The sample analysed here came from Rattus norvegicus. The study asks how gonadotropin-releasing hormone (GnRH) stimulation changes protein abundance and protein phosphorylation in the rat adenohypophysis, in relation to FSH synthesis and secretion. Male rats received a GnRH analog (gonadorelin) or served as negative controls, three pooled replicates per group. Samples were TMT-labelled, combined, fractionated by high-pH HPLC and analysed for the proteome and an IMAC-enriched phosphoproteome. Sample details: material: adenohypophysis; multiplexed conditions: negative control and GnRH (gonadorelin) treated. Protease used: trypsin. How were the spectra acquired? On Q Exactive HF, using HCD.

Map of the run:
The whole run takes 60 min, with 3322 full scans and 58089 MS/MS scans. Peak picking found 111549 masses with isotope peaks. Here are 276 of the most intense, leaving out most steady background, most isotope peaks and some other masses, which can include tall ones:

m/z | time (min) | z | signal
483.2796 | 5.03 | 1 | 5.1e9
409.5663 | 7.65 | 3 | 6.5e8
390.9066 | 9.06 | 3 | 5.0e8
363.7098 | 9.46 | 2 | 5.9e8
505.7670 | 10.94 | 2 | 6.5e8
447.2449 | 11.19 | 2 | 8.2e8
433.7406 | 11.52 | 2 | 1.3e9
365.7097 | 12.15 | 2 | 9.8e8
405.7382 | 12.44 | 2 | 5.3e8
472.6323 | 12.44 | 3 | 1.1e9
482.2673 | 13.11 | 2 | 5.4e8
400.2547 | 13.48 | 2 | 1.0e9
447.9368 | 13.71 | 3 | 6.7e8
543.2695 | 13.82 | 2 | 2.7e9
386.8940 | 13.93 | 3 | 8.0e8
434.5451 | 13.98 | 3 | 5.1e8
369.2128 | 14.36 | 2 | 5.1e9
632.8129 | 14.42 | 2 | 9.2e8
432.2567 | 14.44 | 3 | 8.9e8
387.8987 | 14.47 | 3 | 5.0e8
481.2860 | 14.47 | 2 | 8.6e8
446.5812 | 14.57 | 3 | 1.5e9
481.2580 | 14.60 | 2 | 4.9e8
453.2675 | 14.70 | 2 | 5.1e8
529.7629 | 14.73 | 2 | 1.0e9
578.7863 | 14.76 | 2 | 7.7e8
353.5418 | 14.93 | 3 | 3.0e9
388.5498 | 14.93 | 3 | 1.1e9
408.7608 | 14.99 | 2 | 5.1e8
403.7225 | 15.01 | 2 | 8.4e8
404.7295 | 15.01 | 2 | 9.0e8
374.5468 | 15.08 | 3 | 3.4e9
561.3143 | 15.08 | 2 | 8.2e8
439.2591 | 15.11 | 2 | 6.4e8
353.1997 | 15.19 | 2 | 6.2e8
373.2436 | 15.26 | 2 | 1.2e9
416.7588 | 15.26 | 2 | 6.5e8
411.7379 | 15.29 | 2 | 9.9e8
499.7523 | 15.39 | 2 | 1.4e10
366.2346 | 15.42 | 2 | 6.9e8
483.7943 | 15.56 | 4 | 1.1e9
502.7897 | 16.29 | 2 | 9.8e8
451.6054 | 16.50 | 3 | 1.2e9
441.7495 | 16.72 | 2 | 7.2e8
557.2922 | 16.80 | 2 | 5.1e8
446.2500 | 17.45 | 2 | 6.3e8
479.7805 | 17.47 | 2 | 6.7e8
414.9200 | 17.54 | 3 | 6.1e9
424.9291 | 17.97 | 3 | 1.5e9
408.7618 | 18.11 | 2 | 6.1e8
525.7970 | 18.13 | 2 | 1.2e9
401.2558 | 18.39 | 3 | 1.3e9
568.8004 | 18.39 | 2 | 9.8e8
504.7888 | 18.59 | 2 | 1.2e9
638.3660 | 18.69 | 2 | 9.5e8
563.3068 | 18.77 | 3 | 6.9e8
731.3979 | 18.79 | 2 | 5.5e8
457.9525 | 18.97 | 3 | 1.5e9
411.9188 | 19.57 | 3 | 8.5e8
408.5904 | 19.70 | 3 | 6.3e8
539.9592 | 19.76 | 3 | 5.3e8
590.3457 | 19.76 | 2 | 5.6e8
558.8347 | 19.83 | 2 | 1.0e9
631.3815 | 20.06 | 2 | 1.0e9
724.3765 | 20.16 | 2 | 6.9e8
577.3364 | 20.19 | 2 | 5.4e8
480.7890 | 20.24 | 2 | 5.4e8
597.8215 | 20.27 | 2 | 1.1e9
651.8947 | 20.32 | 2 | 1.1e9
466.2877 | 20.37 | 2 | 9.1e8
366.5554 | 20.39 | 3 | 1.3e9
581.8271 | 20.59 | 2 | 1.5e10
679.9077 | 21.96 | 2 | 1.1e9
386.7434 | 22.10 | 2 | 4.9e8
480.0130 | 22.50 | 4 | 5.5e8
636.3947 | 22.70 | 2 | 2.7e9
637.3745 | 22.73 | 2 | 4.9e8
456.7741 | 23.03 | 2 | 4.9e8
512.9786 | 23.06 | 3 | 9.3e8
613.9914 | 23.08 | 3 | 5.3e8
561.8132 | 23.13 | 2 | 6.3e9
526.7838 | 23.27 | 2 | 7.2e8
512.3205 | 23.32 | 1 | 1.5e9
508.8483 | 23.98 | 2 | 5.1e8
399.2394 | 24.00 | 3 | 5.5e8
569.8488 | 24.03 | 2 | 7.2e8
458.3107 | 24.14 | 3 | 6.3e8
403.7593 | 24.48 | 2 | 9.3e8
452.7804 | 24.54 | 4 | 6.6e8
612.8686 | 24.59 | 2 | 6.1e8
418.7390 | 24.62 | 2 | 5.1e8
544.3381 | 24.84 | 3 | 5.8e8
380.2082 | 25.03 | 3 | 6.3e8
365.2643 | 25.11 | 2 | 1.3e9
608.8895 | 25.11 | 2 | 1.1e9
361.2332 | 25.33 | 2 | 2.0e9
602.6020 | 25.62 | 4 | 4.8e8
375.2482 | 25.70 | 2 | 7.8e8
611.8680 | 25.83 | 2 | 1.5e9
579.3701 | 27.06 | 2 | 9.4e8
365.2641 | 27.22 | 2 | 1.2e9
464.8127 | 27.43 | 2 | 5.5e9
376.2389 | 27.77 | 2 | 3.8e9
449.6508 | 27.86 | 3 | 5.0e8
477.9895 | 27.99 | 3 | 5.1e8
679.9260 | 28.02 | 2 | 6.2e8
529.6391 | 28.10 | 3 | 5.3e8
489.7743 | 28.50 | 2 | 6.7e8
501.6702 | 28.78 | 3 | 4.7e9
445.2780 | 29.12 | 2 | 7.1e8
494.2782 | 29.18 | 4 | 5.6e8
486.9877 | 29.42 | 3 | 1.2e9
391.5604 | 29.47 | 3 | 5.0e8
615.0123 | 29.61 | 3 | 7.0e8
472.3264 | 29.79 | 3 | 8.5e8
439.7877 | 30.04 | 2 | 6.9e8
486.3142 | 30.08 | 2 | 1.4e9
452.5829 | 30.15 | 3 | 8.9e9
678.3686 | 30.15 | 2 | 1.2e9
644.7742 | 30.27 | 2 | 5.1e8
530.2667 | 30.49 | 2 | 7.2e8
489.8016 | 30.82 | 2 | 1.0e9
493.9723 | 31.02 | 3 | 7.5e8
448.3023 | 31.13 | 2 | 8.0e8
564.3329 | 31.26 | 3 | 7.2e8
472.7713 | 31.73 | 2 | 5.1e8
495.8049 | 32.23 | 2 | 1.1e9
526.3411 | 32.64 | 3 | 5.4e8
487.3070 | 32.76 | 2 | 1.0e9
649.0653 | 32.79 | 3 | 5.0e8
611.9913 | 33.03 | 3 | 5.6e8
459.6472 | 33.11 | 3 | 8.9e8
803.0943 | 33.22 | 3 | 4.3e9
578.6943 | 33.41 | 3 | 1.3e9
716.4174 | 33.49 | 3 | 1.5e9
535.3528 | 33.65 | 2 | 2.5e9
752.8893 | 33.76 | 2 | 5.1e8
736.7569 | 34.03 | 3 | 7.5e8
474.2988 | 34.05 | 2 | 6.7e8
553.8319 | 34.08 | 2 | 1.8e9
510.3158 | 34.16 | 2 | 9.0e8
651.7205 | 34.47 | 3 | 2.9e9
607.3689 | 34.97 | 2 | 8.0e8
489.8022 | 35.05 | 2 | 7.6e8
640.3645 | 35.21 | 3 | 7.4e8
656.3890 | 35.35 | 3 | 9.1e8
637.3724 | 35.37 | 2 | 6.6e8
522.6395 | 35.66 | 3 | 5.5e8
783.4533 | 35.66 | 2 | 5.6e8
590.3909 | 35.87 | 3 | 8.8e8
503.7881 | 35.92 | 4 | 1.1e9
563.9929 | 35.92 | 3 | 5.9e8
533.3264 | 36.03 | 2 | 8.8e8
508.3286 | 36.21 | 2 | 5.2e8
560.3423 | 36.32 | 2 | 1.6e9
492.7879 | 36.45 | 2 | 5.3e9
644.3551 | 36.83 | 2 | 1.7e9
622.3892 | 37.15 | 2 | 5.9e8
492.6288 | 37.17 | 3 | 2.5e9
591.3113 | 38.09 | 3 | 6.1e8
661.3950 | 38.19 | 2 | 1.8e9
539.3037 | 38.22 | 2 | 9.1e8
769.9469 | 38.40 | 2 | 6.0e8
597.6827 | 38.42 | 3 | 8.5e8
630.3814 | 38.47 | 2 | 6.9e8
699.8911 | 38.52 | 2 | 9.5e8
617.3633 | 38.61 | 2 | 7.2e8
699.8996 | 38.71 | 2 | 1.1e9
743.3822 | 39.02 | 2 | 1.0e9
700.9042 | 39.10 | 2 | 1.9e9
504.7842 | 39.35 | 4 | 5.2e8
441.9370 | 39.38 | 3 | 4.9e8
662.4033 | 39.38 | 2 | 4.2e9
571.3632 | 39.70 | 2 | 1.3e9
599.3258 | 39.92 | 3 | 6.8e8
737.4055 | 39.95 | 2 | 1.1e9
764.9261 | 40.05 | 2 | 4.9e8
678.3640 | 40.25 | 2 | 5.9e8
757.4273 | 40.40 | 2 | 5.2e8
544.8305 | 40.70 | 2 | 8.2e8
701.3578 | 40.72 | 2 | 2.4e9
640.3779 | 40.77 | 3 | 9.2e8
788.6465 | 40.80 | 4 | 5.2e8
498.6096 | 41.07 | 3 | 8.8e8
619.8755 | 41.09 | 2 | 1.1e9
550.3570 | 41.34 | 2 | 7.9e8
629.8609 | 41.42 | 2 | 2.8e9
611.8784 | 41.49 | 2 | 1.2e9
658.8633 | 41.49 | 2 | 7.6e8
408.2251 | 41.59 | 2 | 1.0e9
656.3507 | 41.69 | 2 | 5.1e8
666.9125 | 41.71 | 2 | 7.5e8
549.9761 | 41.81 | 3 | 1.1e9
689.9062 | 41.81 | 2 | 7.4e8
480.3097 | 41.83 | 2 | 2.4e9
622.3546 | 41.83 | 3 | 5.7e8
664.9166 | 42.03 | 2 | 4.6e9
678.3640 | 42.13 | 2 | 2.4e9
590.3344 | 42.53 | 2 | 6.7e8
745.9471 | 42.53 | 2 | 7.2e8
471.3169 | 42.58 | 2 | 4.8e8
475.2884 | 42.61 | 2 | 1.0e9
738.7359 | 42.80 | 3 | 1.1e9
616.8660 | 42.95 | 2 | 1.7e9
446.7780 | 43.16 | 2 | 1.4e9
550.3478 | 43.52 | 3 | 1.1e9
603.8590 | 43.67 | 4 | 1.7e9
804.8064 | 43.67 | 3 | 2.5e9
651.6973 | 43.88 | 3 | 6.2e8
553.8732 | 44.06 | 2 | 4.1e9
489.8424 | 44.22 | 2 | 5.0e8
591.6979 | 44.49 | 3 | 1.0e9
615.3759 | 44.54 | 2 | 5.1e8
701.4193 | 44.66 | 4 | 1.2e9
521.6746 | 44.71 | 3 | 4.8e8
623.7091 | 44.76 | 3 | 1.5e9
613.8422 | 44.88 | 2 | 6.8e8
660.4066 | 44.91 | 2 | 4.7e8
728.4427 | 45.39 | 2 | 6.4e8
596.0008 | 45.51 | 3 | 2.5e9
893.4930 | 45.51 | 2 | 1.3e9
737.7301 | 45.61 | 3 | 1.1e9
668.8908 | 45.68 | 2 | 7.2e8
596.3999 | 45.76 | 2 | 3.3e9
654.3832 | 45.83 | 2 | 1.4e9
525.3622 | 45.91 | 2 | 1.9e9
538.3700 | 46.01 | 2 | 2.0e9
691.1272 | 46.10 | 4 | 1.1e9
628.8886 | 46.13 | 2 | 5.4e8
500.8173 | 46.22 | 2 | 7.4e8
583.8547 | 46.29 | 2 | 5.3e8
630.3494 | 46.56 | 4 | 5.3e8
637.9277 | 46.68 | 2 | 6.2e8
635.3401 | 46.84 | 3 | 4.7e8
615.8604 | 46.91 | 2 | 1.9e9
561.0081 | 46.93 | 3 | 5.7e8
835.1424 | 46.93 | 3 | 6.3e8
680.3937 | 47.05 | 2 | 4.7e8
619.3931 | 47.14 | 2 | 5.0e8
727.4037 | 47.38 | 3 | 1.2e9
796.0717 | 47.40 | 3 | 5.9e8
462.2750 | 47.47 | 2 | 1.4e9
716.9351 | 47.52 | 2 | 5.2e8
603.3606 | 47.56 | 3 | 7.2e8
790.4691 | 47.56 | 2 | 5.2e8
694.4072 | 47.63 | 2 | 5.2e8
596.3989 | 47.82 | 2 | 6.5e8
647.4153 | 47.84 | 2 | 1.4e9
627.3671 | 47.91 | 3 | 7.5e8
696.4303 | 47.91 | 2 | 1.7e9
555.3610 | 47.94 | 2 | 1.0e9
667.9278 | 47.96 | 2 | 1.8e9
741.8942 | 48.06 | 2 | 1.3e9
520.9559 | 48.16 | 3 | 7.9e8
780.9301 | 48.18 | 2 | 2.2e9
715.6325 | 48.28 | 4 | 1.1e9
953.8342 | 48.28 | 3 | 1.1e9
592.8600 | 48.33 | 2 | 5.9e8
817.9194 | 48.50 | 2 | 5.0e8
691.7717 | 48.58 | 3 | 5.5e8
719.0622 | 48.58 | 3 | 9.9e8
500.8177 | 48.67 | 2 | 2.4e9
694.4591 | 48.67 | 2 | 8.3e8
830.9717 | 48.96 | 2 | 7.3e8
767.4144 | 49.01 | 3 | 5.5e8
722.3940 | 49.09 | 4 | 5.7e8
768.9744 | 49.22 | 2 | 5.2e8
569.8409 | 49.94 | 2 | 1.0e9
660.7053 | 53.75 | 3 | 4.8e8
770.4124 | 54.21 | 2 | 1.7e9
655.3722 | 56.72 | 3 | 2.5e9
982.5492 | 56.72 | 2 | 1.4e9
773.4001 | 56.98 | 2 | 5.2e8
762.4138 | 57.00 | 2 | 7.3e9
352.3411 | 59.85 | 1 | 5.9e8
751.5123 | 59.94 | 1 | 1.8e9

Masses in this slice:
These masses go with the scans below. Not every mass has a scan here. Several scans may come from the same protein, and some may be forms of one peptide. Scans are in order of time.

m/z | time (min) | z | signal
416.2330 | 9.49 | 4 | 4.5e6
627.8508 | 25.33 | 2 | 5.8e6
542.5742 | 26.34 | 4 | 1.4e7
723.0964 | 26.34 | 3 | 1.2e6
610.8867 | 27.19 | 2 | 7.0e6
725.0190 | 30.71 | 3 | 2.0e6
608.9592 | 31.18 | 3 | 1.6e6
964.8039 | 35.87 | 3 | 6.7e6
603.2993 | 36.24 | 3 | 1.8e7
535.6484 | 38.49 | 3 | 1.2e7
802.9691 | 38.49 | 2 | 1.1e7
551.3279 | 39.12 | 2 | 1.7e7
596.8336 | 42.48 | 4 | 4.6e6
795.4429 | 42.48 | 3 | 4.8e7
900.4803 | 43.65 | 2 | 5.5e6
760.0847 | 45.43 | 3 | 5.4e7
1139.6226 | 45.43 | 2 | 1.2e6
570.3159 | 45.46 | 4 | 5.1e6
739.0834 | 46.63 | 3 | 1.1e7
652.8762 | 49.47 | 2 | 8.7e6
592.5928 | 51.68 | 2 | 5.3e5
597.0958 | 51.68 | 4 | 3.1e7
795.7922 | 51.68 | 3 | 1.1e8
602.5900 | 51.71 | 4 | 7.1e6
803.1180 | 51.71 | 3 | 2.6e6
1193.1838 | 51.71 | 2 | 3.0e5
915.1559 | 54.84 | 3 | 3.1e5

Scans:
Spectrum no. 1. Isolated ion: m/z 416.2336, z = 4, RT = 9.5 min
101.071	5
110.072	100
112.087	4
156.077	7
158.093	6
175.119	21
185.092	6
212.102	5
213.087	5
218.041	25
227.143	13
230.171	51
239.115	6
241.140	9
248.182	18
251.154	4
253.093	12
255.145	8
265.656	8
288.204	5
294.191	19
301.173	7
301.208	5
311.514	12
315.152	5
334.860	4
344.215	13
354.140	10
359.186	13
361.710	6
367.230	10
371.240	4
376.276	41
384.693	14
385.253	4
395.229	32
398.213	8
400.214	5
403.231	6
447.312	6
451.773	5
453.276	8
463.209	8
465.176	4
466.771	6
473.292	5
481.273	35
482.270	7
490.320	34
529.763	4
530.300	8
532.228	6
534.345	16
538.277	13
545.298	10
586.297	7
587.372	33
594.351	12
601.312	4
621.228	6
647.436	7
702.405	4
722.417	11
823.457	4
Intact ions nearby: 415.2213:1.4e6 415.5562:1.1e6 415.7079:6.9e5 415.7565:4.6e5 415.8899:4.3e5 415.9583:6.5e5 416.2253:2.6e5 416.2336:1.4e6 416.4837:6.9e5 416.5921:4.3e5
Candidate peptides: {"[TMT6plex]-NHLQTHDPNK[TMT6plex]": "confident, 99%"}
Protein: Lost on transformation (Plagl1, P70616)
Labelled peaks:
- 101.071: immonium Q
- 110.072: immonium H
- 185.092: int. DP-CO
- 212.102: int. PN
- 213.087: int. DP
- 230.171: tag ion
- 239.115: int. TH
- 241.140: b2++
- 253.093: int. HD
- 294.191: y3++
- 344.215: b1
- 354.140: int. THD
- 359.186: b7+++
- 361.710: b4++
- 376.276: y1
- 403.231: b5-H2O++
- 453.276: a2
- 473.292: y2-NH3
- 481.273: b2
- 490.320: y2
- 529.763: b7-NH3++
- 538.277: b7++
- 587.372: y3
- 594.351: b3
- 702.405: y4
- 722.417: b4
- 823.457: b5

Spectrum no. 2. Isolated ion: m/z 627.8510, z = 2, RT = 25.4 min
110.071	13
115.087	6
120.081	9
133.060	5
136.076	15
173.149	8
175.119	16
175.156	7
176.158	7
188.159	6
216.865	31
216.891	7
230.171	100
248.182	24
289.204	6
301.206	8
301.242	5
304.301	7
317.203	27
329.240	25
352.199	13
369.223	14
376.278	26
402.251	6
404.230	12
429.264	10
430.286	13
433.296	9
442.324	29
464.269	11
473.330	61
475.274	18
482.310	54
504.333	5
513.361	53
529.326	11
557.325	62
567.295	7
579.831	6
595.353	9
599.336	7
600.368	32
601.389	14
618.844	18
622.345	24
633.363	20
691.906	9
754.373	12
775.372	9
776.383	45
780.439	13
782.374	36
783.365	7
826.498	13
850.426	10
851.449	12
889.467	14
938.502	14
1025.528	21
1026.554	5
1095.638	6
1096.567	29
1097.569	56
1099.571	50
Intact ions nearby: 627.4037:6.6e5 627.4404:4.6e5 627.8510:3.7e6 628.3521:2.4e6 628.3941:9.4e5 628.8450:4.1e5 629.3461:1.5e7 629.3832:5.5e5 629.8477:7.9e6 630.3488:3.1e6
Candidate peptides: {"[TMT6plex]-SSAFC[Carbamidomethyl]PK[TMT6plex]": "confident, 99%"}
Protein: Choline transporter-like protein 1 (Slc44a1, Q8VII6)
Labelled peaks:
- 120.081: immonium F
- 230.171: tag ion
- 289.204: a1
- 317.203: b1
- 376.278: y1
- 404.230: b2
- 473.330: y2
- 475.274: b3
- 618.844: precursor-H2O++
- 622.345: b4
- 633.363: y3
- 780.439: y4
- 782.374: b5
- 938.502: y6

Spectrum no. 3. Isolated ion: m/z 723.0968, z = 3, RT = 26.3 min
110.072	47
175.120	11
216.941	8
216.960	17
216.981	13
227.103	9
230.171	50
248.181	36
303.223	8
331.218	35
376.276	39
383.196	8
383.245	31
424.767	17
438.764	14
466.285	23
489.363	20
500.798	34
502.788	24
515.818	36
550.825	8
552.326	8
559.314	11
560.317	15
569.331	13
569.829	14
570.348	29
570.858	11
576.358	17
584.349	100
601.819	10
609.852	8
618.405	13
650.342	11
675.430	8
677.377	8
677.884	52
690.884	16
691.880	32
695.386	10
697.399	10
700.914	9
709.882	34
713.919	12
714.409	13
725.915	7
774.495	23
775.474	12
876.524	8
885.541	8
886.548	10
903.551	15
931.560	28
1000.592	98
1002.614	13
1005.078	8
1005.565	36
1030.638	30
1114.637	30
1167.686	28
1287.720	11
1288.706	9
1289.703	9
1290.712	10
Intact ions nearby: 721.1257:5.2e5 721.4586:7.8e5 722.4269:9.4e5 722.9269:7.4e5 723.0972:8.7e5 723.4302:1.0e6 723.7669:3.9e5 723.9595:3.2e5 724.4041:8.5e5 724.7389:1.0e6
Candidate peptides: {"[TMT6plex]-K[TMT6plex]SGAEVHPEGVELK[TMT6plex]": "confident, 99%"}
Protein: Guanine nucleotide-exchange factor SEC12 (Preb, Q9WTV0)
Labelled peaks:
- 110.072: immonium H
- 227.103: int. PE
- 230.171: tag ion
- 376.276: y1
- 383.196: int. PEGV
- 466.285: b5++
- 489.363: y2
- 500.798: y7++
- 515.818: b6++
- 560.317: y8-H2O++
- 569.331: y8++
- 569.829: y8++ isotope
- 584.349: b7++
- 609.852: y9-H2O++
- 618.405: y3
- 697.399: b9++
- 725.915: b10++
- 774.495: y5
- 885.541: y6-H2O
- 903.551: y6
- 931.560: b5
- 1000.592: y7
- 1030.638: b6
- 1167.686: b7

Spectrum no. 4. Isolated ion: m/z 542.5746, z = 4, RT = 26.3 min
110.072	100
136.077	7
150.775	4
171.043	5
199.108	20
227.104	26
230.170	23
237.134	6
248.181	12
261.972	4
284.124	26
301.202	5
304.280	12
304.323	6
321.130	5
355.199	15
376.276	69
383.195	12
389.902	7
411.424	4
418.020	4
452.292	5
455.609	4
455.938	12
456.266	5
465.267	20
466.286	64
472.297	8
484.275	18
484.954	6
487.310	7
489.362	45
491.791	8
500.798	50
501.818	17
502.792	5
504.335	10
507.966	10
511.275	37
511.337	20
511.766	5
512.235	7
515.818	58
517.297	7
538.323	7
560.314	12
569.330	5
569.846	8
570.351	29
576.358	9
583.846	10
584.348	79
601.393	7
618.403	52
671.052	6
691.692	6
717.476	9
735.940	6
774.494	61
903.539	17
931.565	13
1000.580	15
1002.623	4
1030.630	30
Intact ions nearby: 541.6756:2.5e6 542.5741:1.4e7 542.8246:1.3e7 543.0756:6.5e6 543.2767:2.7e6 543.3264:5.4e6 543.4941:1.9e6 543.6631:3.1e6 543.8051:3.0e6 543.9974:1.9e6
Same neutral mass as scan 3, in a different charge state and at about the same time. Shared peaks include that scan's y1, y2, y3, y5, y6, y7, y7++ and y8++.
Candidate peptides: {"[TMT6plex]-K[TMT6plex]SGAEVHPEGVELK[TMT6plex]": "confident, 99%"}
Protein: Guanine nucleotide-exchange factor SEC12 (Preb, Q9WTV0)
Labelled peaks:
- 110.072: immonium H
- 199.108: int. PE-CO
- 227.104: int. PE
- 230.170: tag ion
- 237.134: int. VH
- 284.124: int. PEG
- 376.276: y1
- 383.195: int. PEGV
- 389.902: b7+++
- 465.267: b9+++
- 466.286: b5++
- 484.275: b10+++
- 489.362: y2
- 491.791: y7-H2O++
- 500.798: y7++
- 512.235: int. PEGVE
- 515.818: b6++
- 517.297: b11+++
- 538.323: precursor-NH3++++
- 560.314: b12+++
- 569.330: y8++
- 584.348: b7++
- 618.403: y3
- 717.476: y4
- 774.494: y5
- 903.539: y6
- 931.565: b5
- 1000.580: y7
- 1030.630: b6

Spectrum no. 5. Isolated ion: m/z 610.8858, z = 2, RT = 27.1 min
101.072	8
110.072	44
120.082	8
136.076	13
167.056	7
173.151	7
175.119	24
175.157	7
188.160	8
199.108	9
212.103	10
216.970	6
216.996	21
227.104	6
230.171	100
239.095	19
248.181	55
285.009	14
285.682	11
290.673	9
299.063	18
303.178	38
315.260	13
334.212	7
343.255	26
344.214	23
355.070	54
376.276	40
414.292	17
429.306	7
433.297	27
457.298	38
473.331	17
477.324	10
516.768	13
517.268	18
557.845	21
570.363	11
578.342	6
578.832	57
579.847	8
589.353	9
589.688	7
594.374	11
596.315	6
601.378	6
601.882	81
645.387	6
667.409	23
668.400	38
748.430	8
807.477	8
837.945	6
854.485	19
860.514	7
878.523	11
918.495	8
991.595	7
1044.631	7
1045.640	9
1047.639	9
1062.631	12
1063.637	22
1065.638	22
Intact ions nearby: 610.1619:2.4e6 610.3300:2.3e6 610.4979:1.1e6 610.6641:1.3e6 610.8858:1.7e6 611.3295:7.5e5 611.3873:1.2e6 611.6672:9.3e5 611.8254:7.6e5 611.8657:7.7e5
Candidate peptides: {"[TMT6plex]-IASGSSLK[TMT6plex]": "tentative, 55%", "anything else": "tentative, 45%"}
Protein: RCG55159 (Spata31g1, A6IIZ5), if the peptide is right
Labelled peaks:
- 230.171: tag ion
- 315.260: a1
- 343.255: b1
- 376.276: y1
- 414.292: b2
- 473.331: a3
- 601.882: precursor-H2O++
- 807.477: y6
- 860.514: y7-H2O
- 878.523: y7

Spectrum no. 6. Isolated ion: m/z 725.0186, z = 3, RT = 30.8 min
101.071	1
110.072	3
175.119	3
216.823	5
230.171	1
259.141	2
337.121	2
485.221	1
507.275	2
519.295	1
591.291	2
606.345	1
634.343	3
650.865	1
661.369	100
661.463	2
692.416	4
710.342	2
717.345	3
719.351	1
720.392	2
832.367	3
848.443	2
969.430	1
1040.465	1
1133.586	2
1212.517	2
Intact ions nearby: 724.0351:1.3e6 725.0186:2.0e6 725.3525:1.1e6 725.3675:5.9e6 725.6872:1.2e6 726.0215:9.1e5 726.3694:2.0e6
Candidate peptides: {"[TMT6plex]-YNVNQLGDAHDWNQNR": "confident, 99%"}
Protein: NEDD4-binding protein 2-like 2 (N4bp2l2, Q66H65)
Labelled peaks:
- 101.071: immonium Q
- 110.072: immonium H
- 175.119: y1
- 230.171: tag ion
- 485.221: y7++
- 507.275: b2
- 606.345: b3
- 717.345: y5
- 719.351: precursor-NH3+++
- 720.392: b4
- 832.367: y6
- 848.443: b5
- 969.430: y7
- 1040.465: y8
- 1133.586: b8
- 1212.517: y10

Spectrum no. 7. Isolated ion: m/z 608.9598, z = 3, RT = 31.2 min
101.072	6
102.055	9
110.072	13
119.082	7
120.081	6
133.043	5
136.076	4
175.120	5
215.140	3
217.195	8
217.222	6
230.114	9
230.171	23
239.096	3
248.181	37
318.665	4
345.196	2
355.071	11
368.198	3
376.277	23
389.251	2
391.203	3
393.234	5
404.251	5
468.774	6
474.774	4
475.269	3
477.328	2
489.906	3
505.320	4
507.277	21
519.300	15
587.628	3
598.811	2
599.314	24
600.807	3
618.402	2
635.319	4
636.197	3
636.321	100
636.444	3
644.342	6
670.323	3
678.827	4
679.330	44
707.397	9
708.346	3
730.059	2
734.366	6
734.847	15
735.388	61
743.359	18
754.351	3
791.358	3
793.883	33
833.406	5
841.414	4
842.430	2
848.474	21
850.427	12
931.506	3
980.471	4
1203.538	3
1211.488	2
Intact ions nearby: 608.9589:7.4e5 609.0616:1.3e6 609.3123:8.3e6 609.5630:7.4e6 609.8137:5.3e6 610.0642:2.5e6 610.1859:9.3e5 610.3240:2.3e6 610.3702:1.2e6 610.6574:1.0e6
Candidate peptides: no confident match

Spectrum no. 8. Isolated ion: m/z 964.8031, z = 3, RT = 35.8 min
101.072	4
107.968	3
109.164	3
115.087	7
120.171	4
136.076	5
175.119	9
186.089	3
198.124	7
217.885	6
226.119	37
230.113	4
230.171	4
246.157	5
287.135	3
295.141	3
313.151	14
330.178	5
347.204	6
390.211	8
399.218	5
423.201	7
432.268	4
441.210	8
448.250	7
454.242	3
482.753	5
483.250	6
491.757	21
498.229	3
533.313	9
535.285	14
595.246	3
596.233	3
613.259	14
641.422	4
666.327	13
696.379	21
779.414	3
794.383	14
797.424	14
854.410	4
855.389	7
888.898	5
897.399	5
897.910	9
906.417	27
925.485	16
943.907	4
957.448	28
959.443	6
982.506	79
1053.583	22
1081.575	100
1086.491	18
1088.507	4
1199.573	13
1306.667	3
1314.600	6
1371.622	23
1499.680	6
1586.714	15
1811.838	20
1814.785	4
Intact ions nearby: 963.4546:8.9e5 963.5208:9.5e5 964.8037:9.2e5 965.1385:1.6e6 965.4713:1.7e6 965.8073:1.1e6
Candidate peptides: {"[TMT6plex]-TTTYTQGVPQSQGDLEYQMSTTAR": "confident, 99%"}
Protein: Junction plakoglobin (Jup, Q6P0K8)
Labelled peaks:
- 101.072: immonium Q
- 136.076: immonium Y
- 175.119: y1
- 186.089: int. QG
- 198.124: int. PQ-CO
- 226.119: int. PQ
- 230.113: int. TQ
- 230.171: tag ion
- 246.157: y2
- 287.135: int. TQG
- 295.141: int. PQS-H2O
- 313.151: int. PQS
- 330.178: y3-NH3
- 347.204: y3
- 432.268: b2
- 441.210: int. PQSQ
- 448.250: y4
- 498.229: int. PQSQG
- 533.313: b3
- 535.285: y5
- 613.259: int. PQSQGD
- 666.327: y6
- 696.379: b4
- 779.414: b5-H2O
- 794.383: y7
- 797.424: b5
- 897.910: y16-NH3++
- 906.417: y16++
- 925.485: b6
- 957.448: y8
- 982.506: b7
- 1053.583: a8
- 1081.575: b8
- 1086.491: y9
- 1199.573: y10
- 1314.600: y11
- 1371.622: y12
- 1499.680: y13
- 1586.714: y14
- 1811.838: y16

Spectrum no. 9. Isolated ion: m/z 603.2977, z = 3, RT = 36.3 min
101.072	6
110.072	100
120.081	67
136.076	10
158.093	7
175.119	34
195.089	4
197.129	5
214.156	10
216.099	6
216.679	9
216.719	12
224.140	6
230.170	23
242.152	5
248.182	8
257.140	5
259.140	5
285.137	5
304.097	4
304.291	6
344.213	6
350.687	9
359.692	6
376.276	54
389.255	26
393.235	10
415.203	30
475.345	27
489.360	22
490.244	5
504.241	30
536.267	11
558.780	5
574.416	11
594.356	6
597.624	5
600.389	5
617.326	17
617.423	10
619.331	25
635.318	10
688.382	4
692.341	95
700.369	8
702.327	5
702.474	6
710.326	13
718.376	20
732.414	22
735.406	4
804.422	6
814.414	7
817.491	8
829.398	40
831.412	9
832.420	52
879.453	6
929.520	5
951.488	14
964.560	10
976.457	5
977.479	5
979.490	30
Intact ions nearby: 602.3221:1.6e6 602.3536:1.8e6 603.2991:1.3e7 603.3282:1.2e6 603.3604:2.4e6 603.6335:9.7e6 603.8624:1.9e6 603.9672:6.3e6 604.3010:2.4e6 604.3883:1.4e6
Candidate peptides: {"[TMT6plex]-NC[Carbamidomethyl]LTNFHGMDLTR": "confident, 99%"}
Protein: Small ribosomal subunit protein eS1 (Rps3a, P49242)
Labelled peaks:
- 110.072: immonium H
- 120.081: immonium F
- 158.093: y1-NH3
- 175.119: y1
- 195.089: int. HG
- 216.099: int. TN
- 230.170: tag ion
- 257.140: int. FH-CO
- 259.140: y2-NH3
- 285.137: int. FH
- 304.097: int. GMD
- 344.213: b1
- 389.255: y3
- 415.203: y7++
- 504.241: b2
- 558.780: b7++
- 597.624: precursor-NH3+++
- 617.326: b3
- 635.318: y5
- 692.341: y6
- 700.369: b4-H2O
- 710.326: b10++
- 718.376: b4
- 804.422: a5
- 814.414: b5-H2O
- 829.398: y7
- 832.420: b5
- 951.488: a6
- 976.457: y8
- 979.490: b6

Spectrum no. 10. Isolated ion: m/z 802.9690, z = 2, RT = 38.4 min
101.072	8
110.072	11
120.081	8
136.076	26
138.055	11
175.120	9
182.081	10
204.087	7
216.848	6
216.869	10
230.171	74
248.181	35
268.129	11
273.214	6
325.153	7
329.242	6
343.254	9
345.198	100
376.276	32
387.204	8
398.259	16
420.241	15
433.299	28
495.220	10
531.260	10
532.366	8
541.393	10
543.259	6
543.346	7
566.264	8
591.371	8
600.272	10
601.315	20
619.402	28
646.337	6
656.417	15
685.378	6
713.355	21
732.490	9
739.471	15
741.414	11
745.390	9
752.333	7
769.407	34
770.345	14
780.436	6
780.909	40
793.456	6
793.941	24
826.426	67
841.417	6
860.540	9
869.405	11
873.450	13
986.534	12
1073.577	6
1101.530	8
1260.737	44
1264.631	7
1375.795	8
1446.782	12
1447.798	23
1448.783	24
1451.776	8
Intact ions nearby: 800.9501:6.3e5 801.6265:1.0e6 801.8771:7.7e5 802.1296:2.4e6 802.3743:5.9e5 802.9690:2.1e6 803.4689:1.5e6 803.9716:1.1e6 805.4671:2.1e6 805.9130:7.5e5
Candidate peptides: {"[TMT6plex]-N[Deamidated]GETLQISVGK[TMT6plex]": "confident, 99%"}
Protein: Thioredoxin-related transmembrane protein 4 (Tmx4, G3V912)
Labelled peaks:
- 101.072: immonium Q
- 230.171: tag ion
- 345.198: b1
- 376.276: y1
- 433.299: y2
- 531.260: b3
- 532.366: y3
- 619.402: y4
- 732.490: y5
- 745.390: b5
- 860.540: y6
- 873.450: b6
- 986.534: b7
- 1073.577: b8
- 1260.737: y10

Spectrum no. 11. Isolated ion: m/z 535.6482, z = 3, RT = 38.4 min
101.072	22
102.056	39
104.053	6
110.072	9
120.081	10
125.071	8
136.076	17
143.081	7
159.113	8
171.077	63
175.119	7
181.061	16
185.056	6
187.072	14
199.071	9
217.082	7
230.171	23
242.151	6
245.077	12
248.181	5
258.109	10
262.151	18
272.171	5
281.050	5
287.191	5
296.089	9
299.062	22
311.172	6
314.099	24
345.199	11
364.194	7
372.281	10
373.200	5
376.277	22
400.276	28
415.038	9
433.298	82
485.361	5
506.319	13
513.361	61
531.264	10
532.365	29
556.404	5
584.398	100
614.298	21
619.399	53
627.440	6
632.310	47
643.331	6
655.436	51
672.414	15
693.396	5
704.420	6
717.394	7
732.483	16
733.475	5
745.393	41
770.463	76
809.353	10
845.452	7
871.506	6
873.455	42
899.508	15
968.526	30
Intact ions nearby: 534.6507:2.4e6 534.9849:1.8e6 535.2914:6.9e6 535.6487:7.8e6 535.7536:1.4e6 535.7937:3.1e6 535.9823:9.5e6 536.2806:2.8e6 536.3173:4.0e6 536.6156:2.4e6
Same neutral mass as scan 10, in a different charge state and at about the same time. The peaks in common include scan 10's b3, b5, b6, y1, y2, y3, y4 and y5.
Candidate peptides: {"[TMT6plex]-N[Deamidated]GETLQISVGK[TMT6plex]": "confident, 99%"}
Protein: Thioredoxin-related transmembrane protein 4 (Tmx4, G3V912)
Labelled peaks:
- 101.072: immonium Q
- 102.056: immonium E
- 230.171: tag ion
- 345.199: b1
- 376.277: y1
- 433.298: y2
- 531.264: b3
- 532.365: y3
- 614.298: b4-H2O
- 619.399: y4
- 632.310: b4
- 732.483: y5
- 745.393: b5
- 845.452: a6
- 873.455: b6
- 968.526: b7-H2O

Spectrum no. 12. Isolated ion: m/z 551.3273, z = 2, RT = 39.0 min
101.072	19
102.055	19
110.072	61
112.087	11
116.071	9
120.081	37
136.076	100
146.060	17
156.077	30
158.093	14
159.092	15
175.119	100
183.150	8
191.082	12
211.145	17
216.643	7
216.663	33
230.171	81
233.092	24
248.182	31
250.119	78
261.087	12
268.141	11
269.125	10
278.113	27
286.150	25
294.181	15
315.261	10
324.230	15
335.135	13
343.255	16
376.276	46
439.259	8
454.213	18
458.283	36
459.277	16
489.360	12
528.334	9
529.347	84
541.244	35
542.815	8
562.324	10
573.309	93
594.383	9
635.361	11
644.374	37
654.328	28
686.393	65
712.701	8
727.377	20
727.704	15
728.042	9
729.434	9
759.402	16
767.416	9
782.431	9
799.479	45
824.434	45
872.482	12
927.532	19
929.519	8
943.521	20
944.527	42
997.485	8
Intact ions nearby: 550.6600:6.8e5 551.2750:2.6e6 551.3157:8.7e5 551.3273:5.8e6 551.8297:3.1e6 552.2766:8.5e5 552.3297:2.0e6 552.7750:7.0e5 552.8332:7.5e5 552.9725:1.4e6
Candidate peptides: {"[TMT6plex]-LDDLLQR": "fairly confident, 90%", "[TMT6plex]-LDDILQR": "doubtful, 5%"}
Mass alone cannot separate the I and L versions.
Protein: Multifunctional protein CAD (Cad, A0A8I5ZMM2)
Labelled peaks for the first candidate:
- 101.072: immonium Q
- 112.087: immonium R-NH3
- 158.093: y1-NH3
- 175.119: y1
- 230.171: tag ion
- 286.150: y2-NH3
- 315.261: a1
- 343.255: b1
- 458.283: b2
- 529.347: y4
- 542.815: precursor-NH3++
- 573.309: b3
- 644.374: y5
- 686.393: b4
- 759.402: y6
- 799.479: b5
- 927.532: b6

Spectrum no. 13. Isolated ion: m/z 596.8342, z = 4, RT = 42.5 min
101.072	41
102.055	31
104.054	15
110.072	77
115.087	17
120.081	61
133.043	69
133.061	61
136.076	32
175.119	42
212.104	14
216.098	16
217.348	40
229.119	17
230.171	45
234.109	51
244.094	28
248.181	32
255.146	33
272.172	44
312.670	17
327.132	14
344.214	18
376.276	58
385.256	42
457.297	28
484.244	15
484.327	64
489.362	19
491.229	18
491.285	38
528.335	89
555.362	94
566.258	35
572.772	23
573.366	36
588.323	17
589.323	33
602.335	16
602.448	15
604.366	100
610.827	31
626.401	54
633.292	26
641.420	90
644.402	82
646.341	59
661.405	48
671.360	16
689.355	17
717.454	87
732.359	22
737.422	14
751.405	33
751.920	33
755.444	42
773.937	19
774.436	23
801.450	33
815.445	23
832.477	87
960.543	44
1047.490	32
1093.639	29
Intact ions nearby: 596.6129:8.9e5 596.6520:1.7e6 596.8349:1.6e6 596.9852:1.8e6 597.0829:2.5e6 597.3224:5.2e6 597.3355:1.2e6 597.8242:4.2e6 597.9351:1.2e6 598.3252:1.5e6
Candidate peptides: {"[TMT6plex]-NLALC[Carbamidomethyl]PANHAPLQEAAVIPR": "confident, 99%"}
Protein: Junction plakoglobin (Jup, Q6P0K8)
Labelled peaks:
- 101.072: immonium Q
- 102.055: immonium E
- 110.072: immonium H
- 133.043: immonium C(cam)
- 175.119: y1
- 230.171: tag ion
- 255.146: y2-NH3
- 272.172: y2
- 344.214: b1
- 385.256: y3
- 457.297: b2
- 484.327: y4
- 528.335: b3
- 555.362: y5
- 610.827: b9++
- 626.401: y6
- 641.420: b4
- 646.341: b10++
- 751.405: b12++
- 755.444: y7
- 801.450: b5
- 815.445: b13++
- 1093.639: y10
Probably mixed in: [TMT6plex]-VLMAPPSMVSNEQR, 3+, precursor 596.65. Ions: b3 573.366, y5 633.292, b4 644.402, y9 1047.490

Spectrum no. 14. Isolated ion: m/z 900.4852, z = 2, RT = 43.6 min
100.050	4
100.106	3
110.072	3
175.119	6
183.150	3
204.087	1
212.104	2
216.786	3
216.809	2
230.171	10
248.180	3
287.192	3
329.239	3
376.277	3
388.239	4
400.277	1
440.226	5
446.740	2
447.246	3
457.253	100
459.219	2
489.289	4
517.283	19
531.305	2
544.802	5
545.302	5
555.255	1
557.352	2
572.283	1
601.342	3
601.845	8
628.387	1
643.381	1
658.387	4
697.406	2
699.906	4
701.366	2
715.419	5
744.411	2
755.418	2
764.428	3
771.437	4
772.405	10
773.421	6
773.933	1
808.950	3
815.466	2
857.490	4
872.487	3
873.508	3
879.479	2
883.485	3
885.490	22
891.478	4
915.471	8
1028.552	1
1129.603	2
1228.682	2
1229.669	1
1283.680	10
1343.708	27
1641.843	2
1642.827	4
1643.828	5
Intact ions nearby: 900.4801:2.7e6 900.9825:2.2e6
Candidate peptides: {"[TMT6plex]-GTEPSALPFVDPNAR": "fairly confident, 90%"}
Protein: Multifunctional protein CAD (Cad, A0A8I5ZMM2)
Labelled peaks:
- 175.119: y1
- 212.104: int. PN
- 230.171: tag ion
- 287.192: b1
- 388.239: b2
- 440.226: y4-NH3
- 457.253: y4
- 489.289: a3
- 517.283: b3
- 555.255: y5-NH3
- 572.283: y5
- 701.366: b5
- 744.411: a6
- 772.405: b6
- 857.490: a7
- 885.490: b7
- 891.478: precursor-H2O++
- 915.471: y8
- 1028.552: y9
- 1129.603: b9
- 1228.682: b10
- 1283.680: y12
- 1343.708: b11

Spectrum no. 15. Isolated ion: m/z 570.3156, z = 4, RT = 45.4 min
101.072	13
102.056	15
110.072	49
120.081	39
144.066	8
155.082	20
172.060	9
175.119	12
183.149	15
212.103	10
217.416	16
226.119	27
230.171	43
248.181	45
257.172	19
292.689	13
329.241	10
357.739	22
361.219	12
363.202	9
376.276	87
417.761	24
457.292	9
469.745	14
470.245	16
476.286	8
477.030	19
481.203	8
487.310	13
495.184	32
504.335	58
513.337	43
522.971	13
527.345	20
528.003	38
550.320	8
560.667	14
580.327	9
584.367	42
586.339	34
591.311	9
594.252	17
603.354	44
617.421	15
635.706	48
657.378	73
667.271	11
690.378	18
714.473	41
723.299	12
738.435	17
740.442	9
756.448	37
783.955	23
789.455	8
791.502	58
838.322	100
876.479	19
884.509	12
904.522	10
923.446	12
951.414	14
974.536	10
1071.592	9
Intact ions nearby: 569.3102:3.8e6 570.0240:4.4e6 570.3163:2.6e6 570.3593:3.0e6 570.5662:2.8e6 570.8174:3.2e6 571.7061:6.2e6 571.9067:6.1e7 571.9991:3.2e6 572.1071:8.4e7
Candidate peptides: {"[TMT6plex]-NLEAVQTDFSTEPLQK[TMT6plex]": "confident, 99%"}
Protein: Guanine nucleotide-exchange factor SEC12 (Preb, Q9WTV0)
Labelled peaks:
- 101.072: immonium Q
- 102.056: immonium E
- 120.081: immonium F
- 230.171: tag ion
- 357.739: y4++
- 376.276: y1
- 457.292: b2
- 487.310: y2-NH3
- 504.335: y2
- 586.339: b3
- 617.421: y3
- 657.378: b4
- 714.473: y4
- 738.435: b5-H2O
- 756.448: b5
- 884.509: b6

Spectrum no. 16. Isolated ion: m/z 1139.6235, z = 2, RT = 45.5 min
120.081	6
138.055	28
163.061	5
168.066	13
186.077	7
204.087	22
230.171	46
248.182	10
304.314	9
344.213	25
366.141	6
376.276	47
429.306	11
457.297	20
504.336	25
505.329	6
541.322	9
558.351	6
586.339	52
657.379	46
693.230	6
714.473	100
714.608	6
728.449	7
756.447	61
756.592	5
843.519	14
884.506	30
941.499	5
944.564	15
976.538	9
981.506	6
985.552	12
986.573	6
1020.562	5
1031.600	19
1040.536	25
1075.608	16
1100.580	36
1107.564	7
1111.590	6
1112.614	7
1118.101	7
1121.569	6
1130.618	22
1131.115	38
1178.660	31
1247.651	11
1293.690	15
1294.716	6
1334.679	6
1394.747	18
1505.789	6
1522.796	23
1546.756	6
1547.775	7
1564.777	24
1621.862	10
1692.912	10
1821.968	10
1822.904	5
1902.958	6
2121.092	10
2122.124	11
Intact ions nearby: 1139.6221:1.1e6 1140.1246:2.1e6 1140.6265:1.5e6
Same neutral mass as scan 15, in a different charge state and at about the same time. Shared peaks include scan 15's b2, b3, b4, b5, b6, y1, y2 and y4.
Candidate peptides: {"[TMT6plex]-NLEAVQTDFSTEPLQK[TMT6plex]": "confident, 99%"}
Protein: Guanine nucleotide-exchange factor SEC12 (Preb, Q9WTV0)
Labelled peaks:
- 120.081: immonium F
- 230.171: tag ion
- 344.213: b1
- 376.276: y1
- 429.306: a2
- 457.297: b2
- 504.336: y2
- 558.351: a3
- 586.339: b3
- 657.379: b4
- 714.473: y4
- 728.449: a5
- 756.447: b5
- 843.519: y5
- 884.506: b6
- 944.564: y6
- 985.552: b7
- 1031.600: y7
- 1100.580: b8
- 1130.618: precursor-H2O++
- 1131.115: precursor-NH3++
- 1178.660: y8
- 1247.651: b9
- 1293.690: y9
- 1334.679: b10
- 1394.747: y10
- 1522.796: y11
- 1546.756: b12-H2O
- 1564.777: b12
- 1621.862: y12
- 1692.912: y13
- 1902.958: b15

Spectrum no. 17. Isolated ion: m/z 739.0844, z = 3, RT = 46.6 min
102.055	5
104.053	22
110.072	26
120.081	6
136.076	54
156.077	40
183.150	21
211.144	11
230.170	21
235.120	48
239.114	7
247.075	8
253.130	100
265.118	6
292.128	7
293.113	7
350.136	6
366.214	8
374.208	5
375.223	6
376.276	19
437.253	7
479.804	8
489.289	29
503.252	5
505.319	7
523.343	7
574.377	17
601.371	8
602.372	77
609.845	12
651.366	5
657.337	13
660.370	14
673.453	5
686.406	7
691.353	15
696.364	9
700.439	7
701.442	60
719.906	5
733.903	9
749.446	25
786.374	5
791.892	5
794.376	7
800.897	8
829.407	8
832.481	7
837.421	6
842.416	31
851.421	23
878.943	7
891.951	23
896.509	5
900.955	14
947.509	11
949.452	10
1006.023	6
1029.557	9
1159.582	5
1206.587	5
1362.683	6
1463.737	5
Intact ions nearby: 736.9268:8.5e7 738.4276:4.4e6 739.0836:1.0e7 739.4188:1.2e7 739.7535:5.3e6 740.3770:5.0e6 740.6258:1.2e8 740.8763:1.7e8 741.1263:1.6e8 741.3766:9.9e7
Candidate peptides: {"[TMT6plex]-IK[TMT6plex]EEMETFPEK[TMT6plex]F": "fairly confident, 90%"}
Protein: Proteasome assembly chaperone 4 (Psmg4, F7F2U9)
Labelled peaks:
- 102.055: immonium E
- 104.053: immonium M
- 120.081: immonium F
- 230.170: tag ion
- 366.214: y4-H2O++
- 375.223: y4++
- 479.804: b4++
- 523.343: y2
- 609.845: b6++
- 651.366: b7-H2O++
- 660.370: b7++
- 733.903: b8++
- 749.446: y4
- 896.509: y5

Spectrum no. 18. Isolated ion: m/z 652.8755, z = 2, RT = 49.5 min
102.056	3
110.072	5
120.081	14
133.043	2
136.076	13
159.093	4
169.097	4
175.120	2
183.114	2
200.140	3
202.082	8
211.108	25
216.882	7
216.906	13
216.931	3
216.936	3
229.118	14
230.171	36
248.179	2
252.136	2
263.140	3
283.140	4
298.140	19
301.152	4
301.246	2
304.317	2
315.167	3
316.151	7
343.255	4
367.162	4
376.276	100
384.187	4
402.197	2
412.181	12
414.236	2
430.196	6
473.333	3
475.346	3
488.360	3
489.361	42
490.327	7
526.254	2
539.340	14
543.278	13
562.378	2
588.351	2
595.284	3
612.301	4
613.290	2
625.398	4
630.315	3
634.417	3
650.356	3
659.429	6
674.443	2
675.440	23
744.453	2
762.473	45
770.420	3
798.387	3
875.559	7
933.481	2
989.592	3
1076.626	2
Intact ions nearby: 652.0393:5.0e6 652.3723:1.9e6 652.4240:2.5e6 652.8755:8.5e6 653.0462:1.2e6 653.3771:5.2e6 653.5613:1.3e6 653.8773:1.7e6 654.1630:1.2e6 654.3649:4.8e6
Candidate peptides: {"[Acetyl]-SVSNLSWLK[TMT6plex]": "confident, 99%"}
Protein: Oxidation resistance protein 1 (Oxr1, A0A0G2K7Y2)
Labelled peaks:
- 102.056: a1
- 159.093: immonium W
- 202.082: int. SN
- 211.108: b2-H2O
- 229.118: b2
- 230.171: tag ion
- 283.140: int. VSN-H2O
- 298.140: b3-H2O
- 301.152: int. VSN
- 315.167: int. SNL
- 316.151: b3
- 376.276: y1
- 402.197: a4
- 412.181: b4-H2O
- 414.236: int. VSNL
- 430.196: b4
- 489.361: y2
- 526.254: b5-NH3
- 543.278: b5
- 588.351: y8++
- 612.301: b6-H2O
- 613.290: b6-NH3
- 630.315: b6
- 675.440: y3
- 744.453: y4-H2O
- 762.473: y4
- 798.387: b7-H2O
- 875.559: y5
- 989.592: y6
- 1076.626: y7

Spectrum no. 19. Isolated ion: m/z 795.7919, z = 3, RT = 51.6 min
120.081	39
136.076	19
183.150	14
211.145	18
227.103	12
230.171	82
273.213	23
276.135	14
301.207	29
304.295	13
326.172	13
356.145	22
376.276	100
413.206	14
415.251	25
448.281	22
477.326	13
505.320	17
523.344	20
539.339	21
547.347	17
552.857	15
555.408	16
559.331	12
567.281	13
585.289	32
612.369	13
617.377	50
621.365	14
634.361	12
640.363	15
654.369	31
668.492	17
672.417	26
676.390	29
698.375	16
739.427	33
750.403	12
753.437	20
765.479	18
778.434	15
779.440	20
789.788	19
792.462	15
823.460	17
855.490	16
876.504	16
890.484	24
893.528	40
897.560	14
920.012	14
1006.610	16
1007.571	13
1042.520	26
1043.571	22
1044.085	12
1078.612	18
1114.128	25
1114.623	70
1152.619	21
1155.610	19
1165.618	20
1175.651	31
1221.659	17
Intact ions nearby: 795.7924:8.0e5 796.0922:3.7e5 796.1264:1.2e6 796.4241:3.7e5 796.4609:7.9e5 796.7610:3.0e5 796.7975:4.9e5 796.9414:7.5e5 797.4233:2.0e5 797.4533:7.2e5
Candidate peptides: {"[TMT6plex]-AFVEFLTDEIK[TMT6plex]EEK[TMT6plex]": "confident, 99%"}
Protein: Complement component 1 Q subcomponent-binding protein, mitochondrial (C1qbp, O35796)
Labelled peaks:
- 120.081: immonium F
- 230.171: tag ion
- 273.213: a1
- 301.207: b1
- 376.276: y1
- 448.281: b2
- 505.320: y2
- 547.347: b3
- 552.857: y5++
- 617.377: y6++
- 634.361: y3
- 676.390: b4
- 789.788: precursor-H2O+++
- 823.460: b5
- 855.490: y10++
- 876.504: b11++
- 920.012: y11++
- 1152.619: b8

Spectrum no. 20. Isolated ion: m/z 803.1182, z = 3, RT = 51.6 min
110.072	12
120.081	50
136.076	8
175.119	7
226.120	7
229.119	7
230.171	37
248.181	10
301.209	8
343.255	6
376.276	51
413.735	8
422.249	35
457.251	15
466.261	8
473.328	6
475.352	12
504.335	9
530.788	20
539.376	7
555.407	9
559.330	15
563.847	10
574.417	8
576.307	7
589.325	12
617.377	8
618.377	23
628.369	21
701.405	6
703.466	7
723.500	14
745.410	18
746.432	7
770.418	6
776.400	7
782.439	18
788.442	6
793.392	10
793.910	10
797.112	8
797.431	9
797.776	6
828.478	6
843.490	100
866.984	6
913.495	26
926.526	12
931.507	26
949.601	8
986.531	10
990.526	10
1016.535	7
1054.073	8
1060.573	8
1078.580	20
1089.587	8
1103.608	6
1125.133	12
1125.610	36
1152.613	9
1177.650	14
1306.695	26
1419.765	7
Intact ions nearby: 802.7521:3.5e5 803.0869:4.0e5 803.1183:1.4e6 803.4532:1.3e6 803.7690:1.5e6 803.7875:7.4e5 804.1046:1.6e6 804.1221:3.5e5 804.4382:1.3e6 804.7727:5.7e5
Candidate peptides: unidentified

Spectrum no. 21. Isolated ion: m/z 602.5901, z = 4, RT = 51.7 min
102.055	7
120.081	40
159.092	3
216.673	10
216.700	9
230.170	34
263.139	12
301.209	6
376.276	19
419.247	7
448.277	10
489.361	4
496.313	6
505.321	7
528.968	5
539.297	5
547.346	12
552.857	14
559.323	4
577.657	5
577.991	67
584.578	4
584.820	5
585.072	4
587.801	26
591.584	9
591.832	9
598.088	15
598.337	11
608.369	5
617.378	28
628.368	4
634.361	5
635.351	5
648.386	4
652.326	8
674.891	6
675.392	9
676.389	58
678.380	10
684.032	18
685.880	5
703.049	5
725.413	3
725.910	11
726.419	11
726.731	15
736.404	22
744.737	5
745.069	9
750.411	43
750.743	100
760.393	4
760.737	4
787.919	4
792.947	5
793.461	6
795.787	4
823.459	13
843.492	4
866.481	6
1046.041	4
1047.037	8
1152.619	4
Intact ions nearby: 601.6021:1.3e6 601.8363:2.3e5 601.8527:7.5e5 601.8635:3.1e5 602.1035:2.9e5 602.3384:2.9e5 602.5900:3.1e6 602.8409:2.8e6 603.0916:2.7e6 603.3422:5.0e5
Candidate peptides: no confident match

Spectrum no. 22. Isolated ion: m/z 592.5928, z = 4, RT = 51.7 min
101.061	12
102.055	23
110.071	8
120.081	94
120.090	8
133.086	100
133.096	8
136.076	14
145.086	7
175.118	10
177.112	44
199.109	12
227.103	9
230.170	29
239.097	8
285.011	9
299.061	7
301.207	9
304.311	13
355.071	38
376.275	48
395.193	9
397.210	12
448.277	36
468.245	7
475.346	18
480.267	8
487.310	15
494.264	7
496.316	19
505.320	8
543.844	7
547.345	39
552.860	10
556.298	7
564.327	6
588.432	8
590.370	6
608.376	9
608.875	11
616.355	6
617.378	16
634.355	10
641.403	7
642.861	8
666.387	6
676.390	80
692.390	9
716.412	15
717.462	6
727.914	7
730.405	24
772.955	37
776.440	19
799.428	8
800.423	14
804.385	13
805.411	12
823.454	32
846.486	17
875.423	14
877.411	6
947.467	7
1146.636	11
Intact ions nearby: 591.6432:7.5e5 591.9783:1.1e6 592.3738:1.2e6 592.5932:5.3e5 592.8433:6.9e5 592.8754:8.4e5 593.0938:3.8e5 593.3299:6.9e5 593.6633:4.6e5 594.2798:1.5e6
Compared with scan 19, the neutral mass is about 18.01 Da lighter. Shared peaks include that scan's b3, b4, b5, y1, y2, y3, y5++ and y6++. Moved by the same mass, divided by the ion's charge: that scan's y10++ to 846.486.
Candidate peptides: {"[TMT6plex]-AFVEFLT[Dehydrated]DEIK[TMT6plex]EEK[TMT6plex]": "tentative, 55%", "[TMT6plex]-AFVEFLTD[Dehydrated]EIK[TMT6plex]EEK[TMT6plex]": "doubtful, 25%", "[TMT6plex]-AFVEFLTDE[Dehydrated]IK[TMT6plex]EEK[TMT6plex]": "doubtful, 5%"}
Localization is not certain.
Protein: Complement component 1 Q subcomponent-binding protein, mitochondrial (C1qbp, O35796)
Labelled peaks for the first candidate:
- 102.055: immonium E
- 120.081: immonium F
- 230.170: tag ion
- 301.207: b1
- 376.275: y1
- 448.277: b2
- 487.310: y2-H2O
- 496.316: y4++
- 505.320: y2
- 543.844: y5-H2O++
- 547.345: b3
- 552.860: y5++
- 608.376: y6-H2O++
- 608.875: y6-H2O++ isotope
- 616.355: y3-H2O
- 617.378: y6++
- 634.355: y3
- 666.387: y7-NH3++
- 676.390: b4
- 716.412: y8++
- 772.955: y9++
- 823.454: b5
- 846.486: y10++

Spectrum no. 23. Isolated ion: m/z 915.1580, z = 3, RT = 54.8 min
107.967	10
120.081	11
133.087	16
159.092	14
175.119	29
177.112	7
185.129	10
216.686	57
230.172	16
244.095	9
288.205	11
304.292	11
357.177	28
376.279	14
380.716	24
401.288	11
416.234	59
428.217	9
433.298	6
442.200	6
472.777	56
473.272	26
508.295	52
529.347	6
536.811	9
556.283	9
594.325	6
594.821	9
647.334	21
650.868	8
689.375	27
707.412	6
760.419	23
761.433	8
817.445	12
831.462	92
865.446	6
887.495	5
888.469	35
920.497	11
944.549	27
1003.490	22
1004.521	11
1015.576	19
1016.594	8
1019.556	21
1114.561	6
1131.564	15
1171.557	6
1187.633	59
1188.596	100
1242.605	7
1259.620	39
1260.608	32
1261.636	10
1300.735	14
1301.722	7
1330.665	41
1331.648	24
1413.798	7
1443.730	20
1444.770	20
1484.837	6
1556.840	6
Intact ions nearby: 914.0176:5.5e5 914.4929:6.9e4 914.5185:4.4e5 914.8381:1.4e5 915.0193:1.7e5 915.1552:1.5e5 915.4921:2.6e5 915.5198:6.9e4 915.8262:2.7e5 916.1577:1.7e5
Candidate peptides: {"[TMT6plex]-ATMNLALAGDILAAGQDAQC[Carbamidomethyl]QLLR": "confident, 99%"}
Protein: Guanine nucleotide-exchange factor SEC12 (Preb, Q9WTV0)
Labelled peaks:
- 175.119: y1
- 185.129: int. LA
- 230.172: tag ion
- 244.095: int. QD
- 288.205: y2
- 357.177: int. LAGD
- 401.288: y3
- 529.347: y4
- 647.334: b4
- 689.375: y5
- 760.419: b5
- 817.445: y6
- 831.462: b6
- 888.469: y7
- 944.549: b7
- 1003.490: y8
- 1015.576: b8
- 1131.564: y9
- 1171.557: y10-NH3
- 1187.633: b10
- 1188.596: y10
- 1242.605: y11-NH3
- 1259.620: y11
- 1300.735: b11
- 1330.665: y12
- 1413.798: b12
- 1443.730: y13
- 1484.837: b13
- 1556.840: y14

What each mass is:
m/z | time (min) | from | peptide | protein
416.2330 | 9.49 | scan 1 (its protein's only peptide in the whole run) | [TMT6plex]-NHLQTHDPNK[TMT6plex] | Plagl1 (rests on one peptide)
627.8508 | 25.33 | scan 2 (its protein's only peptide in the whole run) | [TMT6plex]-SSAFC[Carbamidomethyl]PK[TMT6plex] | Slc44a1 (rests on one peptide)
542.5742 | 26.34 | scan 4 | [TMT6plex]-K[TMT6plex]SGAEVHPEGVELK[TMT6plex] | Preb
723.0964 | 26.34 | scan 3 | [TMT6plex]-K[TMT6plex]SGAEVHPEGVELK[TMT6plex] | Preb
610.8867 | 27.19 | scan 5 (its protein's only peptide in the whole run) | [TMT6plex]-IASGSSLK[TMT6plex] (uncertain) | Spata31g1, if the peptide is right (rests on one peptide)
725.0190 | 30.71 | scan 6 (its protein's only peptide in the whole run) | [TMT6plex]-YNVNQLGDAHDWNQNR | N4bp2l2 (rests on one peptide)
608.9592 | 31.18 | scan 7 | unlabelled | -
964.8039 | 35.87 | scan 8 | [TMT6plex]-TTTYTQGVPQSQGDLEYQMSTTAR | Jup
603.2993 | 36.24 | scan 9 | [TMT6plex]-NC[Carbamidomethyl]LTNFHGMDLTR | Rps3a
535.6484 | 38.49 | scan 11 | [TMT6plex]-N[Deamidated]GETLQISVGK[TMT6plex] | Tmx4
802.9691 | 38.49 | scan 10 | [TMT6plex]-N[Deamidated]GETLQISVGK[TMT6plex] | Tmx4
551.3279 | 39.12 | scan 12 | [TMT6plex]-LDDLLQR | Cad
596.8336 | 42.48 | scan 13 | [TMT6plex]-NLALC[Carbamidomethyl]PANHAPLQEAAVIPR | Jup
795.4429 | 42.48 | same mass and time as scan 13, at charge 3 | [TMT6plex]-NLALC[Carbamidomethyl]PANHAPLQEAAVIPR | Jup
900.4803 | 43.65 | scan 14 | [TMT6plex]-GTEPSALPFVDPNAR | Cad
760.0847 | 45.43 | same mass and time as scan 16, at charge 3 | [TMT6plex]-NLEAVQTDFSTEPLQK[TMT6plex] | Preb
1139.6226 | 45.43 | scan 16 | [TMT6plex]-NLEAVQTDFSTEPLQK[TMT6plex] | Preb
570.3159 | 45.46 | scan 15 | [TMT6plex]-NLEAVQTDFSTEPLQK[TMT6plex] | Preb
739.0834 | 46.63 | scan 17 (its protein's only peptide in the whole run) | [TMT6plex]-IK[TMT6plex]EEMETFPEK[TMT6plex]F | Psmg4 (rests on one peptide)
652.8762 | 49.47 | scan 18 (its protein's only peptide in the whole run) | [Acetyl]-SVSNLSWLK[TMT6plex] | Oxr1 (rests on one peptide)
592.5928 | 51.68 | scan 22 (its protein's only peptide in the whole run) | [TMT6plex]-AFVEFLT[Dehydrated]DEIK[TMT6plex]EEK[TMT6plex] (site uncertain) | C1qbp (rests on one peptide)
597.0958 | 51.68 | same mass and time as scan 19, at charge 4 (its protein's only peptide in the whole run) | [TMT6plex]-AFVEFLTDEIK[TMT6plex]EEK[TMT6plex] | C1qbp (rests on one peptide)
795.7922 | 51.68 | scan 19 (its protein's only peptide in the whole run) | [TMT6plex]-AFVEFLTDEIK[TMT6plex]EEK[TMT6plex] | C1qbp (rests on one peptide)
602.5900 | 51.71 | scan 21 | unlabelled | -
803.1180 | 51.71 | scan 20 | unlabelled | -
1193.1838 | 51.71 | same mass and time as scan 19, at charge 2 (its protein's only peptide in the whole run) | [TMT6plex]-AFVEFLTDEIK[TMT6plex]EEK[TMT6plex] | C1qbp (rests on one peptide)
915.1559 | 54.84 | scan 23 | [TMT6plex]-ATMNLALAGDILAAGQDAQC[Carbamidomethyl]QLLR | Preb

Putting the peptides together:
- Scans 3, 4, 15, 16 and 23: 3 peptides of Guanine nucleotide-exchange factor SEC12 (Preb, Q9WTV0). These scans cover residues 71-94, 127-140 and 143-158 of its 417 residues.
- Scans 8 and 13: 2 peptides of Junction plakoglobin (Jup, Q6P0K8). These scans cover residues 58-81 and 507-526 of its 745 residues.
- Scans 12 and 14: 2 peptides of Multifunctional protein CAD (Cad, A0A8I5ZMM2). These scans cover residues 221-235 and 1804-1810 of its 2321 residues.